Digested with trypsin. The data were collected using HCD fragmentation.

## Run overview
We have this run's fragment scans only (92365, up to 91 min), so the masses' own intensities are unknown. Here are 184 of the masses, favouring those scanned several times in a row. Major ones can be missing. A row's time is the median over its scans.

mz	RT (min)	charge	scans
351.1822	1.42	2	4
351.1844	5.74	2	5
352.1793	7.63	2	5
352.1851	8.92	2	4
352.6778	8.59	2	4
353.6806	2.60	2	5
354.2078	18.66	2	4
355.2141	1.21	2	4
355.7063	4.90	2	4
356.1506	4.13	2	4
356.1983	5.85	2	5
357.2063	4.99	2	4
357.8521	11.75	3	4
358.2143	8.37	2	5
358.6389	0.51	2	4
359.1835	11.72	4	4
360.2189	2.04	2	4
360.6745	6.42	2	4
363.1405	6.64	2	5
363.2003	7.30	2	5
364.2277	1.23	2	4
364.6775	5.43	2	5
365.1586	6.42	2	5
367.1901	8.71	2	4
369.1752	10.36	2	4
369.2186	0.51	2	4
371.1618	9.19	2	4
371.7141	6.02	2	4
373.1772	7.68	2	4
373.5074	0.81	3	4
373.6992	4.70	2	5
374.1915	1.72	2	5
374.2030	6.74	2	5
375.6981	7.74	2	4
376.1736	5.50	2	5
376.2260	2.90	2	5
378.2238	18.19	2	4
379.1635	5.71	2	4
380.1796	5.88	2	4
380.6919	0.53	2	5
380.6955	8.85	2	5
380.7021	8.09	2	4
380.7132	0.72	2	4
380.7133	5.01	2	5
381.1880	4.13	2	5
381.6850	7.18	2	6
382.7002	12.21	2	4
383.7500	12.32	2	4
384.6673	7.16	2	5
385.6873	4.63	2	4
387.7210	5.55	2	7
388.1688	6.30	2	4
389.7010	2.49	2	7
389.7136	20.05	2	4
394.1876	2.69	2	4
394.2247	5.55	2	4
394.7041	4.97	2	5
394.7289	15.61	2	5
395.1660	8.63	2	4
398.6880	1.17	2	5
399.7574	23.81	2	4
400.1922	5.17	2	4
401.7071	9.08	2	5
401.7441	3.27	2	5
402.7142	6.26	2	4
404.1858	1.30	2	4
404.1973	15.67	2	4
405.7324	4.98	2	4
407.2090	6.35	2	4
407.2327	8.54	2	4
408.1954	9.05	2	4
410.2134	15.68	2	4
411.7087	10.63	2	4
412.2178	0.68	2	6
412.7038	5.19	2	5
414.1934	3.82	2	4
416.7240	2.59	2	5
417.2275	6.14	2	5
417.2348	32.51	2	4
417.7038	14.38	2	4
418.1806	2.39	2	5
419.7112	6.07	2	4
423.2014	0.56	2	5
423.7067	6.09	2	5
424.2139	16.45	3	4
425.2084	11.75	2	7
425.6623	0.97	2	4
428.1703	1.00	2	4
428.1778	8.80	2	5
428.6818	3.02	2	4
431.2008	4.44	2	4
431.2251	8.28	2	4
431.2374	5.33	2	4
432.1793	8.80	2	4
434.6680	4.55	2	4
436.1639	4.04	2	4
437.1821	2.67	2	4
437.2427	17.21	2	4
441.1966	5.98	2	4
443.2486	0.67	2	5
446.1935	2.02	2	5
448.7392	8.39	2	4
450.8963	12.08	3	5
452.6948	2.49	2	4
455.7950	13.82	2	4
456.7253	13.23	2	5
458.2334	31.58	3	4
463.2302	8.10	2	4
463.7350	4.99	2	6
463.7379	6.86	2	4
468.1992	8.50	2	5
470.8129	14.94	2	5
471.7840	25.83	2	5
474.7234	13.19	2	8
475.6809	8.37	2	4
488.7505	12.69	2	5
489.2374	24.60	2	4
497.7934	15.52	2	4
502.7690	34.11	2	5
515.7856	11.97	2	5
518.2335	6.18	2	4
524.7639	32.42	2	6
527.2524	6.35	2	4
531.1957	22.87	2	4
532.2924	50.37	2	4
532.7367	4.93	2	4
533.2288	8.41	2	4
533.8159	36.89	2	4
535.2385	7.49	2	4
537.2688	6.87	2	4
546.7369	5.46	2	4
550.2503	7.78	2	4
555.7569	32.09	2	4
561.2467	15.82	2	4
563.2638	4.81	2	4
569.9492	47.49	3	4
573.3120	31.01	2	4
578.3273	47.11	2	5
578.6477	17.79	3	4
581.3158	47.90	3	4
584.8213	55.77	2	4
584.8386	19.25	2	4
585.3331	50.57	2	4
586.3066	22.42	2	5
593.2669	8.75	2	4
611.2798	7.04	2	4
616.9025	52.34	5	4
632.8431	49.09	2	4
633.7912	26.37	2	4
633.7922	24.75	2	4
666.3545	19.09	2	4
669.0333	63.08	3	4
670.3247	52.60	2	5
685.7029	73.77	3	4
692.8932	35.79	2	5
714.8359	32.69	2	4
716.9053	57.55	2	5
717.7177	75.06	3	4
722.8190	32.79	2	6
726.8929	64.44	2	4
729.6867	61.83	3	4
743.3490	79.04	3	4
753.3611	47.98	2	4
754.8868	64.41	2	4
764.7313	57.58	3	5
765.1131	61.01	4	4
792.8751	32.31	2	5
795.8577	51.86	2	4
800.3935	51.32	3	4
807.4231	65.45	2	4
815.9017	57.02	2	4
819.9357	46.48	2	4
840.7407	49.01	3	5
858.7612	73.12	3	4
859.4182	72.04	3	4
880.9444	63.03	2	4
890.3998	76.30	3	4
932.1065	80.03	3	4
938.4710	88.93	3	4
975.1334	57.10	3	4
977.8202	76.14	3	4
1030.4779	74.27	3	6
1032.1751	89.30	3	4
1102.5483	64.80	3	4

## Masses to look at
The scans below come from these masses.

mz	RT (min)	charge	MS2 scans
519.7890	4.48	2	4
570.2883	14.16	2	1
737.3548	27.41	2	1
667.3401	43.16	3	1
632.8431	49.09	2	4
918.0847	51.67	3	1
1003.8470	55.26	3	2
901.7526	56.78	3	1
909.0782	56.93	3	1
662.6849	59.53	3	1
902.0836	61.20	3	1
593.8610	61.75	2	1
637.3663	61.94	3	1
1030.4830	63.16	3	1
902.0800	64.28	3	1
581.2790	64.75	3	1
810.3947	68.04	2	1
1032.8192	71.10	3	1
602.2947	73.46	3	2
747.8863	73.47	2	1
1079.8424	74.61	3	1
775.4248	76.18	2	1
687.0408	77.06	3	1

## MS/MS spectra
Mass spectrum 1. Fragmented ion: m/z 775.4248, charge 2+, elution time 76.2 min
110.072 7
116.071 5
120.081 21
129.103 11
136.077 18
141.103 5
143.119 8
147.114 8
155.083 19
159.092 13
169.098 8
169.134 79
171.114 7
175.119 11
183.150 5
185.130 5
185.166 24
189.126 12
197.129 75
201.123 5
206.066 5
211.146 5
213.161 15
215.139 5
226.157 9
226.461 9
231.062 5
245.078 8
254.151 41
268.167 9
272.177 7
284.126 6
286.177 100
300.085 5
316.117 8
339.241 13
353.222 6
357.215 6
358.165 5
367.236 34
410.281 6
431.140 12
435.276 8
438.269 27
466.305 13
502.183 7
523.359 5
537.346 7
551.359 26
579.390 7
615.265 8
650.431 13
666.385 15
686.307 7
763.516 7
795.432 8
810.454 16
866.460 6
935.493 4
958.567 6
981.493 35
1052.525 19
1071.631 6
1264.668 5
First choice: VLPGVIALDEADAPVA (confidence 99%)
Assignments: 286.177: y(3), 254.151: int(PGV), 367.236: b(4), 551.359: int(PGVIAL), 185.166: a(2), 213.161: b(2), 339.241: a(4), 466.305: b(5), 650.431: b(7), 431.140: int(DEAD), 189.126: y(2), 268.167: y(3)-18, 316.117: int(DEA), 171.114: y(2)-18, 579.390: b(6), 763.516: b(8), 357.215: y(4), 284.126: int(DAP), 1264.668: b(13), 358.165: int(LDE)

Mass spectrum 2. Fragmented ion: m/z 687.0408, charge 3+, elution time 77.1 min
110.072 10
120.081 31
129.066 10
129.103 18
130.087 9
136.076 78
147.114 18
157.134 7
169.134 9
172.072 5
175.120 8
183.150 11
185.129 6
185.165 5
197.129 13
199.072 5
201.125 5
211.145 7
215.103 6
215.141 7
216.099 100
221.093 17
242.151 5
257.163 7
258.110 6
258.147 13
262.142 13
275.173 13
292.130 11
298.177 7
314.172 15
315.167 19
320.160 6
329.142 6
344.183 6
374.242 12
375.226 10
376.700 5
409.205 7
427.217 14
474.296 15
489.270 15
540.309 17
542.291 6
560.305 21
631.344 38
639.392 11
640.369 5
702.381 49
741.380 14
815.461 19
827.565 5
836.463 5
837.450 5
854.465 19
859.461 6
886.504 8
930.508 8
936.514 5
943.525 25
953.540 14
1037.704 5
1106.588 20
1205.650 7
First choice: TNVPVTELVYGALAAADVQK (confidence 99%)
Assignments: 216.099: b(2), 136.076: imm. Y, 702.381: y(7), 631.344: y(6), 943.525: y(10), 560.305: y(5), 1106.588: y(11), 815.461: y(8), 854.465: b(8), 315.167: b(3), 147.114: y(1), 129.103: y(1)-18, 221.093: int(YG), 489.270: y(4), 953.540: b(9), 741.380: b(7), 258.147: y(2)-17, 275.173: y(2), 197.129: int(VP), 374.242: y(3), 292.130: int(YGA), 129.066: int(GA), 130.087: y(1)-17, 169.134: int(VP-28), 886.504: y(9), 257.163: y(2)-18, 157.134: int(AL-28), 298.177: int(PVT), 1205.650: y(12), 258.110: int(AAD), 344.183: int(TEL), 185.129: int(AL), 542.291: y(5)-18, 215.103: int(DV), 320.160: int(VYG), 201.125: int(VT), 242.151: int(GAL), 936.514: b(9)-17, 199.072: b(2)-17, 836.463: b(8)-18

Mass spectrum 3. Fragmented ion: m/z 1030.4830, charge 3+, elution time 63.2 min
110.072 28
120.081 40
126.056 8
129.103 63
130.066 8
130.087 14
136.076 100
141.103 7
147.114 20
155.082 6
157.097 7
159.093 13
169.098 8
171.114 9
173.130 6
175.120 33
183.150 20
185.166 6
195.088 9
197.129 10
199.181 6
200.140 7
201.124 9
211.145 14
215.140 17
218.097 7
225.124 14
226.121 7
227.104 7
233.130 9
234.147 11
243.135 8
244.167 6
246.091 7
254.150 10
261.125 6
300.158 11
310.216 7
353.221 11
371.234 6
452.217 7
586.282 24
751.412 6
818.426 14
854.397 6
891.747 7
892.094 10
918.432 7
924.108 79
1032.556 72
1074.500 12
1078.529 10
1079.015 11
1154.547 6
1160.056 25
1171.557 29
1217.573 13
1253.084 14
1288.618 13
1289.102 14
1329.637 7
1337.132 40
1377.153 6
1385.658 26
First choice: GVYPPAADYGNYADRPTTNLVEAFSNMR (confidence 90%)
Assignments: 136.076: imm. Y, 924.108: y(25)^3+, 129.103: a(2), 1337.132: y(24)^2+, 120.081: imm. F, 175.120: y(1), 1385.658: y(25)^2+, 1160.056: y(20)^2+, 1253.084: y(22)^2+, 818.426: y(14)^2+, 1288.618: y(23)^2+, 1217.573: y(21)^2+, 300.158: int(PTT), 1078.529: y(19)^2+, 452.217: int(PPAAD), 157.097: b(2), 854.397: y(7), 1377.153: y(25)-17^2+

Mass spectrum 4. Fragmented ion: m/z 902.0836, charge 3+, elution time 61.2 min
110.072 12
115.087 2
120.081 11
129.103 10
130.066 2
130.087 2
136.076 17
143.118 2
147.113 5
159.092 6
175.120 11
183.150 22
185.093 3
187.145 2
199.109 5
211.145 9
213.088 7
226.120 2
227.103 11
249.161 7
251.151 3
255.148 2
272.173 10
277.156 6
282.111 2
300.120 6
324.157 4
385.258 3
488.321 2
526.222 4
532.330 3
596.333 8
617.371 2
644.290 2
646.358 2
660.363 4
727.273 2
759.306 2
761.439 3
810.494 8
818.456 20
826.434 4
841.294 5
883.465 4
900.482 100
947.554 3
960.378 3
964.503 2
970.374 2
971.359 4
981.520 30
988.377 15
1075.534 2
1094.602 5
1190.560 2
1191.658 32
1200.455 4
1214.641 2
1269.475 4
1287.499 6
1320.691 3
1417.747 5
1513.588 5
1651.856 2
First choice: N[Deamidated]DNSHGTNFPDSPEPIYGTQFLPR (confidence 60%); NDN[Deamidated]SHGTNFPDSPEPIYGTQFLPR (confidence 35%)
Localization is not certain.
Assignments for the leading candidate: 1191.658: y(10), 981.520: y(8), 183.150: int(PI-28), 818.456: y(7), 136.076: imm. Y, 988.377: b(9), 110.072: imm. H, 175.120: y(1), 227.103: int(PE), 120.081: imm. F, 272.173: y(2), 211.145: int(PI), 596.333: y(10)^2+, 249.161: int(IY-28), 213.088: int(PD), 1287.499: b(12), 300.120: int(PDS), 277.156: int(IY), 1094.602: y(9), 199.109: int(PE-28), 1513.588: b(14), 1417.747: y(12), 971.359: b(9)-17, 1269.475: b(12)-18, 1200.455: b(11), 324.157: int(PEP), 761.439: y(6), 532.330: y(4), 1320.691: y(11), 185.093: int(SP), 385.258: y(3), 282.111: int(PDS-18), 255.148: y(2)-17, 964.503: y(8)-17, 727.273: b(7), 970.374: b(9)-18

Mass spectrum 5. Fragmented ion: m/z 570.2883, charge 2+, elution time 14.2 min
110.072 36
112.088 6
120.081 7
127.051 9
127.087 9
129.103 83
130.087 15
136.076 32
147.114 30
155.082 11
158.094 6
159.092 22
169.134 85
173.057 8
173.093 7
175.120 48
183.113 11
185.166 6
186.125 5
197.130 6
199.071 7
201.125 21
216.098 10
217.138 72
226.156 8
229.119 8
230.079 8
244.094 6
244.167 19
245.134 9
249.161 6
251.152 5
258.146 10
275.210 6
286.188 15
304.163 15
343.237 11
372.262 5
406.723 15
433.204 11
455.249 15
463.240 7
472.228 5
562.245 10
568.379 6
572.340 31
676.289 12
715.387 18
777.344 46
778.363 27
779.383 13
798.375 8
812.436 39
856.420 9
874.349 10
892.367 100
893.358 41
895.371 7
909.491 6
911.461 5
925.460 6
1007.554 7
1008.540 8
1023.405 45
First choice: EVLGDHVDQK (confidence 90%)
Assignments: 129.103: y(1)-18, 110.072: imm. H, 147.114: y(1), 201.125: a(2), 130.087: y(1)-17, 433.204: b(8)^2+, 258.146: y(2)-17, 229.119: b(2), 798.375: y(7), 911.461: y(8)

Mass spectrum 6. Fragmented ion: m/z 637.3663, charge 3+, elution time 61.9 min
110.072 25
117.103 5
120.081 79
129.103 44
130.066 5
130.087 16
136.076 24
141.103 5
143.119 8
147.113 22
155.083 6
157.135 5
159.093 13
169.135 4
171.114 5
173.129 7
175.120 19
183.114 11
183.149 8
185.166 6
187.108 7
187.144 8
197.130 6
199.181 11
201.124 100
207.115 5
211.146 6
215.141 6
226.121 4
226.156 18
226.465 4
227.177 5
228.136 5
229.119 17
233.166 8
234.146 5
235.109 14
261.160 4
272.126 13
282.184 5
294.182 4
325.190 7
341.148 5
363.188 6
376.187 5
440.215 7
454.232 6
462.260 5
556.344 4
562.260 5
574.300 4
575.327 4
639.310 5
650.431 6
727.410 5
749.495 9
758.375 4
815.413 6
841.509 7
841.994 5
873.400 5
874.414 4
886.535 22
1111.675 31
First choice: DLDGVVSIPKPTILVSEK (confidence 90%)
Assignments: 201.124: a(2), 129.103: y(1)-18, 1111.675: y(10), 147.113: y(1), 886.535: y(8), 229.119: b(2), 130.087: y(1)-17, 272.126: int(DGV), 363.188: y(3), 130.066: y(2)-17^2+, 462.260: y(4), 556.344: y(10)^2+

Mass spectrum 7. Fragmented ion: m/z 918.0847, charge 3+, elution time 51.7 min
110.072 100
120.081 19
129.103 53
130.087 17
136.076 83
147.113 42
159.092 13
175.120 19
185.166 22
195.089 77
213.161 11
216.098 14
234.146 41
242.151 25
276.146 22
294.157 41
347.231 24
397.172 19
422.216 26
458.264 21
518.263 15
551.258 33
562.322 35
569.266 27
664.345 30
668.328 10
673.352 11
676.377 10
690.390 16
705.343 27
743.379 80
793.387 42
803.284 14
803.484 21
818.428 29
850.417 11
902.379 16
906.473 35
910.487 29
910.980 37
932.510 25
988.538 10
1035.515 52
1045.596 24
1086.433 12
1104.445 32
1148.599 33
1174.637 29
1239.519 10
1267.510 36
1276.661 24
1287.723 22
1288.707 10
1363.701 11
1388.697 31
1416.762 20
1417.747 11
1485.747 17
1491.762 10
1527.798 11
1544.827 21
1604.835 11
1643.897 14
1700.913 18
First choice: EHMGFSNVSDYPPSDTAVLSEDNLK (confidence 90%)
Assignments: 110.072: imm. H, 136.076: imm. Y, 743.379: y(14)^2+, 129.103: y(1)-18, 147.113: y(1), 1267.510: b(11), 1104.445: b(10), 1388.697: y(13), 818.428: y(7), 705.343: y(6), 120.081: imm. F, 397.172: int(PPSD), 1485.747: y(14), 130.087: y(1)-17, 902.379: b(8), 1086.433: b(10)-18, 988.538: y(9), 1239.519: a(11)

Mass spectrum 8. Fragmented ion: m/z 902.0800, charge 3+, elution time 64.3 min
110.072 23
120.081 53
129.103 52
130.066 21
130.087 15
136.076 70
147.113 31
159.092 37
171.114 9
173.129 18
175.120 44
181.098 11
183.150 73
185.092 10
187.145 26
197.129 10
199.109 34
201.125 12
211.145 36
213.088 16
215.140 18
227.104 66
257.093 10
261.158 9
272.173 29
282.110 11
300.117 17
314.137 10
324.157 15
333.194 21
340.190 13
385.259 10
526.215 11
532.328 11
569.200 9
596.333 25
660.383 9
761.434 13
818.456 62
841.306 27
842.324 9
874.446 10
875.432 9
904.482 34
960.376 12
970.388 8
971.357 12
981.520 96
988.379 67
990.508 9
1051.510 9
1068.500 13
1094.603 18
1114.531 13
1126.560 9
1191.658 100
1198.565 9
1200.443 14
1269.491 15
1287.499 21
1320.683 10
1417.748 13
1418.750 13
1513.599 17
First choice: N[Deamidated]DNSHGTNFPDSPEPIYGTQFLPR (confidence 55%); NDN[Deamidated]SHGTNFPDSPEPIYGTQFLPR (confidence 35%)
Localization is not certain.
Assignments for the leading candidate: 1191.658: y(10), 981.520: y(8), 183.150: int(PI-28), 136.076: imm. Y, 988.379: b(9), 227.104: int(PE), 818.456: y(7), 120.081: imm. F, 175.120: y(1), 211.145: int(PI), 199.109: int(PE-28), 272.173: y(2), 841.306: b(8), 596.333: y(10)^2+, 110.072: imm. H, 1287.499: b(12), 1094.603: y(9), 1513.599: b(14), 213.088: int(PD), 1269.491: b(12)-18, 324.157: int(PEP), 1200.443: b(11), 1418.750: y(12) M+1, 340.190: int(EPI), 1417.748: y(12), 761.434: y(6), 971.357: b(9)-17, 532.328: y(4), 526.215: int(PDSPE), 185.092: int(SP), 1320.683: y(11), 385.259: y(3), 314.137: int(SPE), 569.200: b(5), 660.383: y(5)

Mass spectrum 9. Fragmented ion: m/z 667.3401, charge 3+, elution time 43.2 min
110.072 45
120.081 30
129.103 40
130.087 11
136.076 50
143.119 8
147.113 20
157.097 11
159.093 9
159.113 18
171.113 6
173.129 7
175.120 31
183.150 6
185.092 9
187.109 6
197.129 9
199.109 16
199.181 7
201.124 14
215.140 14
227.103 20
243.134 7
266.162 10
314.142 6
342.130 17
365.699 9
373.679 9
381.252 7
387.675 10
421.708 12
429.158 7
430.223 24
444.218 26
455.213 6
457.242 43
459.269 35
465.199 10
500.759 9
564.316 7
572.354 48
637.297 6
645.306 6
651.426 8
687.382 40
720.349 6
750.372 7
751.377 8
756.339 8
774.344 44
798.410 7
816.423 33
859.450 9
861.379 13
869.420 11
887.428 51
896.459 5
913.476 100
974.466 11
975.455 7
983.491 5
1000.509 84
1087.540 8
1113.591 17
First choice: HKDTYEIISPEDIGLNR (confidence 99%)
Assignments: 913.476: y(8), 1000.509: b(8), 887.428: b(7), 136.076: imm. Y, 572.354: y(5), 110.072: imm. H, 774.344: b(6), 457.242: y(8)^2+, 687.382: y(6), 459.269: y(4), 816.423: y(7), 175.120: y(1), 444.218: b(7)^2+, 227.103: int(PE), 1113.591: y(10), 342.130: int(PED), 199.109: int(PE-28), 201.124: int(IS), 215.140: int(EI-28), 157.097: int(SP-28), 869.420: b(7)-18, 266.162: b(2), 387.675: b(6)^2+, 185.092: int(SP), 500.759: b(8)^2+, 756.339: b(6)-18, 143.119: int(IG-28), 751.377: y(13)-17^2+, 1087.540: b(9), 798.410: y(7)-18, 243.134: int(EI), 173.129: int(IS-28), 171.113: int(IG), 455.213: int(PEDI), 645.306: b(5), 983.491: b(8)-17

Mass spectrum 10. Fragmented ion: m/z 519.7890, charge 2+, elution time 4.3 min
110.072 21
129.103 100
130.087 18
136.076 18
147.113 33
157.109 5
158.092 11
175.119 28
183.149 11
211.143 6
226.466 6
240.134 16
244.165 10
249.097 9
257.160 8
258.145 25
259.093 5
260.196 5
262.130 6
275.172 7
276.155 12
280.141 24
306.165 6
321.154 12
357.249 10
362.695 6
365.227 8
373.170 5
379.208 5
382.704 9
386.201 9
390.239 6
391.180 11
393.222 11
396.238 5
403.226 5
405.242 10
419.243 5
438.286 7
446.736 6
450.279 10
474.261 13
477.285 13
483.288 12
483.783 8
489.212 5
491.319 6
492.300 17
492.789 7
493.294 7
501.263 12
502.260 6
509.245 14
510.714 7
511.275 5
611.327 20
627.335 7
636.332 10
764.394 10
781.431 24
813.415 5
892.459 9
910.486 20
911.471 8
First choice: KEGIHAQQK (confidence 99%)
Assignments: 129.103: y(1)-18, 147.113: y(1), 258.145: b(2), 781.431: y(7), 110.072: imm. H, 611.327: y(5), 910.486: y(8), 130.087: y(1)-17, 240.134: b(2)-18, 474.261: y(4), 764.394: b(7), 892.459: b(8), 382.704: b(7)^2+, 386.201: y(3)-17, 257.160: y(2)-18, 275.172: y(2), 446.736: b(8)^2+, 306.165: y(5)^2+, 511.275: precursor-17^2+, 379.208: int(GIHA), 403.226: y(3)

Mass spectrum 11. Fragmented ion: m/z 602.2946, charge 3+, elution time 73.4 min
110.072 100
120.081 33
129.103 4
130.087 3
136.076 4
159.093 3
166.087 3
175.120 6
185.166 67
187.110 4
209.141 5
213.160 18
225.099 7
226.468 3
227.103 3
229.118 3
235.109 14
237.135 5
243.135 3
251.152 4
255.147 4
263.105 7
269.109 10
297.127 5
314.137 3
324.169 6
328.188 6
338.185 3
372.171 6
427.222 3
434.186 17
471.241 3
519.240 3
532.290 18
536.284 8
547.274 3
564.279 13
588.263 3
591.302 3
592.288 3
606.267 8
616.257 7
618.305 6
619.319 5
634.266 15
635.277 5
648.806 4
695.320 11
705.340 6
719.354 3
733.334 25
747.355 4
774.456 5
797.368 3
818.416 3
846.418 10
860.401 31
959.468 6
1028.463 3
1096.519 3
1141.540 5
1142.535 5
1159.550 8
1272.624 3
First choice: VLDFFSHVPESLHMF (confidence 99%)
Assignments: 110.072: imm. H, 185.166: a(2), 120.081: imm. F, 860.401: y(7), 213.160: b(2), 434.186: y(3), 235.109: int(FS), 564.279: int(PESLH), 695.320: int(PESLHM), 846.418: b(7), 269.109: int(HM), 225.099: int(SH), 263.105: int(DF), 959.468: y(8), 372.171: int(FSH), 324.169: int(SHV), 328.188: b(3), 237.135: int(HV), 209.141: int(HV-28), 297.127: y(2), 251.152: int(LH), 314.137: int(PES), 338.185: int(SLH), 229.118: int(LD), 592.288: y(10)^2+, 227.103: int(PE), 427.222: int(PESL), 519.240: int(FFSH), 1096.519: y(9), 547.274: y(4), 166.087: y(1)

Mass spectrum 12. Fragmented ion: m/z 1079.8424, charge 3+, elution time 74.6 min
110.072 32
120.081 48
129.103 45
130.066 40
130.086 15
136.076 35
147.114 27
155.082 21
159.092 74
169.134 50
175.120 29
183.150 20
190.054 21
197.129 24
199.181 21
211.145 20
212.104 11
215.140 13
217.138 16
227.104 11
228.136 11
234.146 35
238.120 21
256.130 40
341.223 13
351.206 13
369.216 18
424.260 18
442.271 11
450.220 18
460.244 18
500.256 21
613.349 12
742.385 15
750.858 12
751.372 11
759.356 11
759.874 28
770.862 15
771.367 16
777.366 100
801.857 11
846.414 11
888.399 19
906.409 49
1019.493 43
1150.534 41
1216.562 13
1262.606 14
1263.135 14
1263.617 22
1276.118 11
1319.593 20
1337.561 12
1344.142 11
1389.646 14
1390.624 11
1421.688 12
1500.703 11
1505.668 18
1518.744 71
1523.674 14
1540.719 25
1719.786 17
First choice: LMDYGFHGPTMSWPVPGTLMIEPTESESK (confidence 90%)
Assignments: 777.366: y(7), 159.092: imm. W, 1518.744: y(14), 169.134: int(PV-28), 906.409: y(8), 120.081: imm. F, 129.103: y(1)-18, 1019.493: y(9), 1150.534: y(10), 256.130: int(GPT), 136.076: imm. Y, 234.146: y(2), 110.072: imm. H, 759.874: y(14)^2+, 147.114: y(1), 197.129: int(PV), 1263.617: y(11), 155.082: int(GP), 500.256: int(PGTLM), 238.120: int(GPT-18), 888.399: y(8)-18, 369.216: int(PGTL), 450.220: y(4), 1719.786: b(15), 217.138: a(2), 130.086: y(1)-17, 215.140: int(TL), 351.206: int(PVPG), 1337.561: b(12), 1421.688: y(13), 759.356: y(7)-18, 801.857: b(14)-18^2+, 227.104: int(EP)

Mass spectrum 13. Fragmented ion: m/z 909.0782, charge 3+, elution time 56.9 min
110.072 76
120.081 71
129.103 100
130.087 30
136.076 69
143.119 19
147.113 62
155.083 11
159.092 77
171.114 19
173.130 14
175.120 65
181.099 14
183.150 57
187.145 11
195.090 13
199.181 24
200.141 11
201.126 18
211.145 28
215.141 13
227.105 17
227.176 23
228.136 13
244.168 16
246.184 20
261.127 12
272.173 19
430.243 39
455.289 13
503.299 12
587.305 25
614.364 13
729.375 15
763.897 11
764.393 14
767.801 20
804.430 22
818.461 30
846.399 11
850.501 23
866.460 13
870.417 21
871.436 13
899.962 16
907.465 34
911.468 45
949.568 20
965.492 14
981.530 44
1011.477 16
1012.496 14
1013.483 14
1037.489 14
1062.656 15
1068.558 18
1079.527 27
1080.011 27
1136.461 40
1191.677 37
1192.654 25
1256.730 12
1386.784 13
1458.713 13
First choice: NDNSHGTNFPDSPEPIYGTQFLPR + a sodium ion in place of a proton (+21.982 Da) (site open) (confidence 40%)
Assignments: 110.072: imm. H, 120.081: imm. F, 136.076: imm. Y, 175.120: y(1), 981.530: y(8), 1191.677: y(10), 818.461: y(7), 1079.527: y(19)^2+, 767.801: b(14)^2+, 272.173: y(2), 764.393: y(13)^2+ M+1, 763.897: y(13)^2+

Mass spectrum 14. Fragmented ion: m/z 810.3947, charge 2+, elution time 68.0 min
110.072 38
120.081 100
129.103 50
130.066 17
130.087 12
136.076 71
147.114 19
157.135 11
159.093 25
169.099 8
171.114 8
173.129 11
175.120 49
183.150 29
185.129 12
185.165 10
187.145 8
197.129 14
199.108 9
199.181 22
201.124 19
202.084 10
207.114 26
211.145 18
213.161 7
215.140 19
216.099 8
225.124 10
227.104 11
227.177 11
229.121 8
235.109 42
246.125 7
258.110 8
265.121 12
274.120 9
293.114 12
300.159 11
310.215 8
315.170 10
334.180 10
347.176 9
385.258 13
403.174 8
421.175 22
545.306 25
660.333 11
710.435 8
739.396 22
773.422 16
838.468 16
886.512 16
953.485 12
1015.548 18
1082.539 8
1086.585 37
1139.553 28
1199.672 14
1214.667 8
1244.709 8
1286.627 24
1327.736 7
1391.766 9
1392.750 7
First choice: AYVFGEDVGFGGVFR (confidence 99%)
Assignments: 120.081: imm. F, 136.076: imm. Y, 175.120: y(1), 235.109: b(2), 1139.553: y(11), 207.114: a(2), 1286.627: y(12), 739.396: y(7), 838.468: y(8), 953.485: y(9), 334.180: b(3), 1082.539: y(10)

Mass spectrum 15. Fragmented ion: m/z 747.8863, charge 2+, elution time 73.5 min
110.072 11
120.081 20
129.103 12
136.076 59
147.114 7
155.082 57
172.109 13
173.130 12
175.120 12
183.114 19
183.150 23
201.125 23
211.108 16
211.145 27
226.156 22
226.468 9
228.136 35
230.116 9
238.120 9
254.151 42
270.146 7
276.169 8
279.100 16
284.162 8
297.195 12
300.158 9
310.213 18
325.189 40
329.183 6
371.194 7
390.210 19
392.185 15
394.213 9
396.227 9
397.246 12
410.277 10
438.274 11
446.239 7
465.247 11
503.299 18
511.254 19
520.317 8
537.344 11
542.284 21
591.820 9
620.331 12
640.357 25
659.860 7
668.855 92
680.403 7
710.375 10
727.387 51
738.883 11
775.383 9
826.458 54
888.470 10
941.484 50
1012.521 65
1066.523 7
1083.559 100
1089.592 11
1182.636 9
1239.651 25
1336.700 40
First choice: GTPGVAADVSHINTR (confidence 99%)
Assignments: 1083.559: y(10), 668.855: y(13)^2+, 1012.521: y(9), 155.082: int(PG), 826.458: y(7), 727.387: y(6), 941.484: y(8), 254.151: int(PGV), 1336.700: y(13), 325.189: int(PGVA), 228.136: a(3), 640.357: y(5), 1239.651: y(12), 542.284: y(10)^2+, 511.254: int(PGVAAD), 390.210: y(3), 503.299: y(4), 175.120: y(1), 620.331: y(12)^2+, 110.072: imm. H, 465.247: b(6)-18, 738.883: precursor-18^2+, 710.375: y(14)-18^2+, 1182.636: y(11), 238.120: b(3)-18, 396.227: int(PGVAA), 591.820: y(11)^2+, 394.213: b(5)-18, 276.169: y(2), 1066.523: y(10)-17, 329.183: int(INT)

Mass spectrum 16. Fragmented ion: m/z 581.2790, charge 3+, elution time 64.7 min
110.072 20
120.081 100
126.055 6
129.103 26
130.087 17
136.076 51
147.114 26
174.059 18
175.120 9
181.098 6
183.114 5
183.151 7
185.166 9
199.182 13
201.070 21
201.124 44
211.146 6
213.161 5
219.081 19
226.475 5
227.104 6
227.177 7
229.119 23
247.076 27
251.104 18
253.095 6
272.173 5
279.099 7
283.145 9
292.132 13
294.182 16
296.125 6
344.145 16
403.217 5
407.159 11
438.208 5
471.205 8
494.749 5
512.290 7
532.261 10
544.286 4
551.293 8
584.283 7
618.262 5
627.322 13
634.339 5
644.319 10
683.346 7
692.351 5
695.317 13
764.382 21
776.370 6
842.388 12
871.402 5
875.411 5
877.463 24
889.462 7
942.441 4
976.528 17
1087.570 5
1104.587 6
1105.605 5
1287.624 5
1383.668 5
First choice: MDIDYQVLHDAFFK (confidence 99%)
Assignments: 120.081: imm. F, 136.076: imm. Y, 201.124: int(DI-28), 247.076: b(2), 129.103: y(1)-18, 147.114: y(1), 877.463: y(7), 229.119: int(DI), 764.382: y(6), 110.072: imm. H, 219.081: a(2), 251.104: int(DY-28), 976.528: y(8), 130.087: y(1)-17, 344.145: int(DID), 294.182: y(2), 292.132: int(YQ), 627.322: y(5), 407.159: int(DYQ), 185.166: int(VL-28), 471.205: int(HDAF), 279.099: int(DY), 512.290: y(4), 253.095: int(HD), 1104.587: y(9), 634.339: y(10)^2+, 1087.570: y(9)-17, 213.161: int(VL), 544.286: y(9)-17^2+

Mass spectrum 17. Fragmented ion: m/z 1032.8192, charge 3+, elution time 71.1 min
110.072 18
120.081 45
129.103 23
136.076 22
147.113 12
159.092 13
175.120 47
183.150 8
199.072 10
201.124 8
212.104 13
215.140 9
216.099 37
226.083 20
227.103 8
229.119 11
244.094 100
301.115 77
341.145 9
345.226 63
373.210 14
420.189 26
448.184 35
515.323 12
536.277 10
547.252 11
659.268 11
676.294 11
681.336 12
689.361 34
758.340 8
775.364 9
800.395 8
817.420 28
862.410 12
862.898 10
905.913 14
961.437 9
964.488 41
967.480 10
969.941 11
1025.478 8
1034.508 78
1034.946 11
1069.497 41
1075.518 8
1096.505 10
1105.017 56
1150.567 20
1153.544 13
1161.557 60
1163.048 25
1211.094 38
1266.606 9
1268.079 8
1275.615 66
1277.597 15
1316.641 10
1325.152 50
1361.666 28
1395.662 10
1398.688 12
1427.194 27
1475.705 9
First choice: NEGFVEVLAAQQSPENPNWFQGTADAVR plus a sodium ion in place of a proton (+21.982 Da), site not determined (confidence 90%)
Assignments: 244.094: b(2), 301.115: b(3), 1275.615: y(23)^2+, 345.226: y(3), 1161.557: y(21)^2+, 1105.017: y(20)^2+, 1325.152: y(24)^2+, 175.120: y(1), 120.081: imm. F, 1069.497: y(19)^2+, 964.488: y(9), 1211.094: y(22)^2+, 216.099: a(2), 448.184: b(4), 689.361: y(7), 1361.666: y(12), 817.420: y(8), 1427.194: y(26)^2+, 420.189: a(4), 226.083: b(2)-18, 1150.567: y(10), 905.913: y(16)^2+, 159.092: imm. W, 212.104: int(NP), 681.336: y(12)^2+, 1398.688: y(25)^2+, 676.294: b(6), 229.119: int(VE), 547.252: b(5), 969.941: y(17)^2+, 659.268: b(6)-17, 1096.505: y(20)-17^2+, 1316.641: y(24)-17^2+, 1475.705: y(13), 1266.606: y(23)-18^2+, 775.364: b(7), 961.437: y(17)-17^2+, 800.395: y(8)-17, 758.340: b(7)-17, 201.124: int(VE-28)

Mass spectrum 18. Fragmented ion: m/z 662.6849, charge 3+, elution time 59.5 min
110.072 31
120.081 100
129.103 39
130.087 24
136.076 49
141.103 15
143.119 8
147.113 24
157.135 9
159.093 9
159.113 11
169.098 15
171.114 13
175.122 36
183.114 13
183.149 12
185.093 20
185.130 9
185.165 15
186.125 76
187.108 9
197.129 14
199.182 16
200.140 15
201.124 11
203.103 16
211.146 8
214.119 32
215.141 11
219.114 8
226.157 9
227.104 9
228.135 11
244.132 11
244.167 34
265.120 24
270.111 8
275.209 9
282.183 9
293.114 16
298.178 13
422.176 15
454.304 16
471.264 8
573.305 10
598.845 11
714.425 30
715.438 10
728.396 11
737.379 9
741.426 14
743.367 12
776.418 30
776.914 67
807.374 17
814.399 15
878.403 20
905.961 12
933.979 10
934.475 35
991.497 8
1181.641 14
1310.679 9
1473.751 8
First choice: NVISVYETETFSLIDKK (confidence 90%)
Assignments: 120.081: imm. F, 186.125: a(2), 136.076: imm. Y, 129.103: y(1)-18, 214.119: b(2), 147.113: y(1), 130.087: y(1)-17, 1181.641: y(10), 1310.679: y(11), 737.379: y(12)^2+, 187.108: y(3)-17^2+, 275.209: y(2), 1473.751: y(12)

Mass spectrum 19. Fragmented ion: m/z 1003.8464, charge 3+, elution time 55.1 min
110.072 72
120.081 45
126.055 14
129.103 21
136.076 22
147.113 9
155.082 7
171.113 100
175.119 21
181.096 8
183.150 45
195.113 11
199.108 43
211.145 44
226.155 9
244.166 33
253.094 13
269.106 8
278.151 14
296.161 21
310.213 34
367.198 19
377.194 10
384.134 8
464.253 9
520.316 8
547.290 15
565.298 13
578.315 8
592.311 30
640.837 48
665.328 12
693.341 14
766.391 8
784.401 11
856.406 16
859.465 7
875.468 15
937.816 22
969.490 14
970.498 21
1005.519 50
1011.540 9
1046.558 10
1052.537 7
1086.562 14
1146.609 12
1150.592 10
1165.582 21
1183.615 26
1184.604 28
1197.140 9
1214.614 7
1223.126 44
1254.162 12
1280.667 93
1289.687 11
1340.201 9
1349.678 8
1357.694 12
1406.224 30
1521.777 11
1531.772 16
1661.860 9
First choice: TPPPTAPPGQLYQPFHPPPNPLPETYR (confidence 90%)
Assignments: 171.113: a(2), 1280.667: y(11), 110.072: imm. H, 640.837: y(11)^2+, 120.081: imm. F, 183.150: int(PL-28), 1223.126: y(21)^2+, 211.145: int(PL), 199.108: b(2), 1406.224: y(25)^2+, 592.311: y(10)^2+, 1183.615: y(10), 136.076: imm. Y, 937.816: y(25)^3+, 296.161: b(3), 175.119: y(1), 367.198: int(PPTA), 875.468: y(7), 547.290: b(6)-18, 1086.562: y(9), 278.151: b(3)-18, 565.298: b(6), 1357.694: y(24)^2+, 665.328: y(5), 195.113: int(PP), 464.253: int(PPPTA), 1661.860: y(14), 181.096: b(2)-18, 1214.614: y(21)-17^2+, 155.082: int(PG)

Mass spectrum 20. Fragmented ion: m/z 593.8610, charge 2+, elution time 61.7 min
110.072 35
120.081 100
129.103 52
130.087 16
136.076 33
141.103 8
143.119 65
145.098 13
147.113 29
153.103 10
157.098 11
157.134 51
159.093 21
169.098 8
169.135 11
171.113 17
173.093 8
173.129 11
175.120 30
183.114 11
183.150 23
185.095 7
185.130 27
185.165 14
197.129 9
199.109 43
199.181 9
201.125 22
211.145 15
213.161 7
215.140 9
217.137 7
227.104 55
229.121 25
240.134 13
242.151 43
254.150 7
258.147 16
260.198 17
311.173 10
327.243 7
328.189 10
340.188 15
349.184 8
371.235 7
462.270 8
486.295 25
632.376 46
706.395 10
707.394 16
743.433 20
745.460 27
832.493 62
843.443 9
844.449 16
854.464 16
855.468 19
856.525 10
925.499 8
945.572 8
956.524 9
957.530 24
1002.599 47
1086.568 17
First choice: ALGLSLGLLSSR (confidence 99%)
Assignments: 832.493: y(8), 157.134: a(2), 1002.599: y(10), 632.376: y(6), 242.151: b(3), 175.120: y(1), 185.130: b(2), 745.460: y(7), 258.147: int(GLS), 240.134: int(GLS-18), 462.270: y(4), 349.184: y(3), 945.572: y(9)

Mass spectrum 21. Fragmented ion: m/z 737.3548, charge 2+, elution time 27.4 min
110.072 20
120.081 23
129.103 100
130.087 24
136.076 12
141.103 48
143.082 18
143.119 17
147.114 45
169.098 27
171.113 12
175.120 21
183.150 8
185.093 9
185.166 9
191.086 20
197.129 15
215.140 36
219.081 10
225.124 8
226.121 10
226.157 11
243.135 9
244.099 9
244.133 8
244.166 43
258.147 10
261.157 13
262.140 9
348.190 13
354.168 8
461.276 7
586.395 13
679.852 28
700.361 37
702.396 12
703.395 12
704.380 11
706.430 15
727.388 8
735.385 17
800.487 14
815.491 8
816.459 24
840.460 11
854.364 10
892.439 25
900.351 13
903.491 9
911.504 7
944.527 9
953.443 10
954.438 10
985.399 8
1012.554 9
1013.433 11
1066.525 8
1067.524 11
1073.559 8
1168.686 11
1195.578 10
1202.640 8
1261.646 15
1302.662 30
First choice: SMDQTAHEILSNK (confidence 99%)
Assignments: 129.103: y(1)-18, 147.114: y(1), 130.087: y(1)-17, 191.086: a(2), 110.072: imm. H, 900.351: b(8), 348.190: y(3), 261.157: y(2), 703.395: y(6), 1013.433: b(9), 840.460: y(7), 219.081: b(2), 1012.554: y(9), 244.133: y(2)-17, 461.276: y(4), 911.504: y(8)
Likely also present: IPSTEEIADRVNK (2+), giving 702.396: y(6), 944.527: y(8), 1073.559: y(9), 1261.646: y(11)

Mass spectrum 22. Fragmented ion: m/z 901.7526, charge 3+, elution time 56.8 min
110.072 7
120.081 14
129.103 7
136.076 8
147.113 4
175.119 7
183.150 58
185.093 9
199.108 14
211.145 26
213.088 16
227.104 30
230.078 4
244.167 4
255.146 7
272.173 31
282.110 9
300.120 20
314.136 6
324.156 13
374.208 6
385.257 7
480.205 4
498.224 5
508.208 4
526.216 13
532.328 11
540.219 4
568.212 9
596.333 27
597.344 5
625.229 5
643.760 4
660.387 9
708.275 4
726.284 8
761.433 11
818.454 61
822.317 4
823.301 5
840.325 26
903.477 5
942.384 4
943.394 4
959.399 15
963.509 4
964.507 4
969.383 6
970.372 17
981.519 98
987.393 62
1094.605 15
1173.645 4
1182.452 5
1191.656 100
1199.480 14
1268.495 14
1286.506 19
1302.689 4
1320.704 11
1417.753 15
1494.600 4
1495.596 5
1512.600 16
First choice: NDNSHGTNFPDSPEPIYGTQFLPR (confidence 99%)
Assignments: 1191.656: y(10), 981.519: y(8), 987.393: b(9), 818.454: y(7), 183.150: int(PI-28), 272.173: y(2), 227.104: int(PE), 596.333: y(10)^2+, 840.325: b(8), 211.145: int(PI), 300.120: int(PDS), 1286.506: b(12), 970.372: b(9)-17, 213.088: int(PD), 1512.600: b(14), 1417.753: y(12), 959.399: a(9), 1094.605: y(9), 199.108: int(PE-28), 120.081: imm. F, 1199.480: b(11), 1268.495: b(12)-18, 324.156: int(PEP), 526.216: int(PDSPE), 532.328: y(4), 1320.704: y(11), 761.433: y(6), 282.110: int(PDS-18), 660.387: y(5), 185.093: int(SP), 568.212: b(5), 726.284: b(7), 136.076: imm. Y, 175.119: y(1), 255.146: y(2)-17, 110.072: imm. H, 385.257: y(3), 314.136: int(SPE), 374.208: int(PIY), 969.383: b(9)-18, 823.301: b(8)-17, 1495.596: b(14)-18 M+1, 625.229: b(6), 1182.452: b(11)-17, 540.219: a(5), 643.760: b(12)^2+, 1302.689: y(11)-18, 708.275: b(7)-18, 1494.600: b(14)-18, 230.078: b(2), 822.317: b(8)-18, 1173.645: y(10)-18, 964.507: y(8)-18 M+1, 963.509: y(8)-18

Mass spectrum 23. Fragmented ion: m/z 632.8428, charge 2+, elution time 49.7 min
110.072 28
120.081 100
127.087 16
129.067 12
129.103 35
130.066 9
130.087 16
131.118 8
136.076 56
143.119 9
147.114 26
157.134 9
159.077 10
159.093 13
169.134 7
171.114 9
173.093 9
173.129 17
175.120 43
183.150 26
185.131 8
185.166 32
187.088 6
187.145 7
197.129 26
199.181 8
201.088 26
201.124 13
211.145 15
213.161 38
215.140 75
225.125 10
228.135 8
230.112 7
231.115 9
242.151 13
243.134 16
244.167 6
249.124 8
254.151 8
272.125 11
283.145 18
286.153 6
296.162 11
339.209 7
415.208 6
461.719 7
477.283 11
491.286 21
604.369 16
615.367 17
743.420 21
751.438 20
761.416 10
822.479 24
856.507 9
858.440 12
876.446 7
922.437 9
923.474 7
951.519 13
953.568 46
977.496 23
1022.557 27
First choice: EIAEAFLGSTVK (confidence 99%)
Assignments: 120.081: imm. F, 215.140: a(2), 129.103: y(1)-18, 1022.557: y(10), 147.114: y(1), 822.479: y(8), 491.286: y(5), 751.438: y(7), 130.087: y(1)-17, 604.369: y(6), 243.134: b(2), 951.519: y(9), 296.162: b(3)-18, 272.125: int(AEA), 225.125: b(2)-18

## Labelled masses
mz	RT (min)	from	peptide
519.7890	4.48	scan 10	KEGIHAQQK
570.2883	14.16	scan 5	EVLGDHVDQK
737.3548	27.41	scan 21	SMDQTAHEILSNK
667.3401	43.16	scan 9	HKDTYEIISPEDIGLNR
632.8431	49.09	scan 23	EIAEAFLGSTVK
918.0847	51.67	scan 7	EHMGFSNVSDYPPSDTAVLSEDNLK
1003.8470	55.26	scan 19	TPPPTAPPGQLYQPFHPPPNPLPETYR
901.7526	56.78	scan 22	NDNSHGTNFPDSPEPIYGTQFLPR
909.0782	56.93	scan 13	NDNSHGTNFPDSPEPIYGTQFLPR and a sodium ion in place of a proton (+21.982 Da), position not fixed by the fragments (only a guess)
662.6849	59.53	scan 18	NVISVYETETFSLIDKK
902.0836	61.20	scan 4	N[Deamidated]DNSHGTNFPDSPEPIYGTQFLPR (site uncertain)
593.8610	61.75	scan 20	ALGLSLGLLSSR
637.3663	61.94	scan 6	DLDGVVSIPKPTILVSEK
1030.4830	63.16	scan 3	GVYPPAADYGNYADRPTTNLVEAFSNMR
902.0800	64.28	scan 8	N[Deamidated]DNSHGTNFPDSPEPIYGTQFLPR (site uncertain)
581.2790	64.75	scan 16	MDIDYQVLHDAFFK
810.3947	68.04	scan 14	AYVFGEDVGFGGVFR
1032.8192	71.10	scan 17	NEGFVEVLAAQQSPENPNWFQGTADAVR plus a sodium ion in place of a proton (+21.982 Da), site not determined
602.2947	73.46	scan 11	VLDFFSHVPESLHMF
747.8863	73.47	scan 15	GTPGVAADVSHINTR
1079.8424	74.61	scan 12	LMDYGFHGPTMSWPVPGTLMIEPTESESK
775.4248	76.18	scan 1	VLPGVIALDEADAPVA
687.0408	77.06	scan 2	TNVPVTELVYGALAAADVQK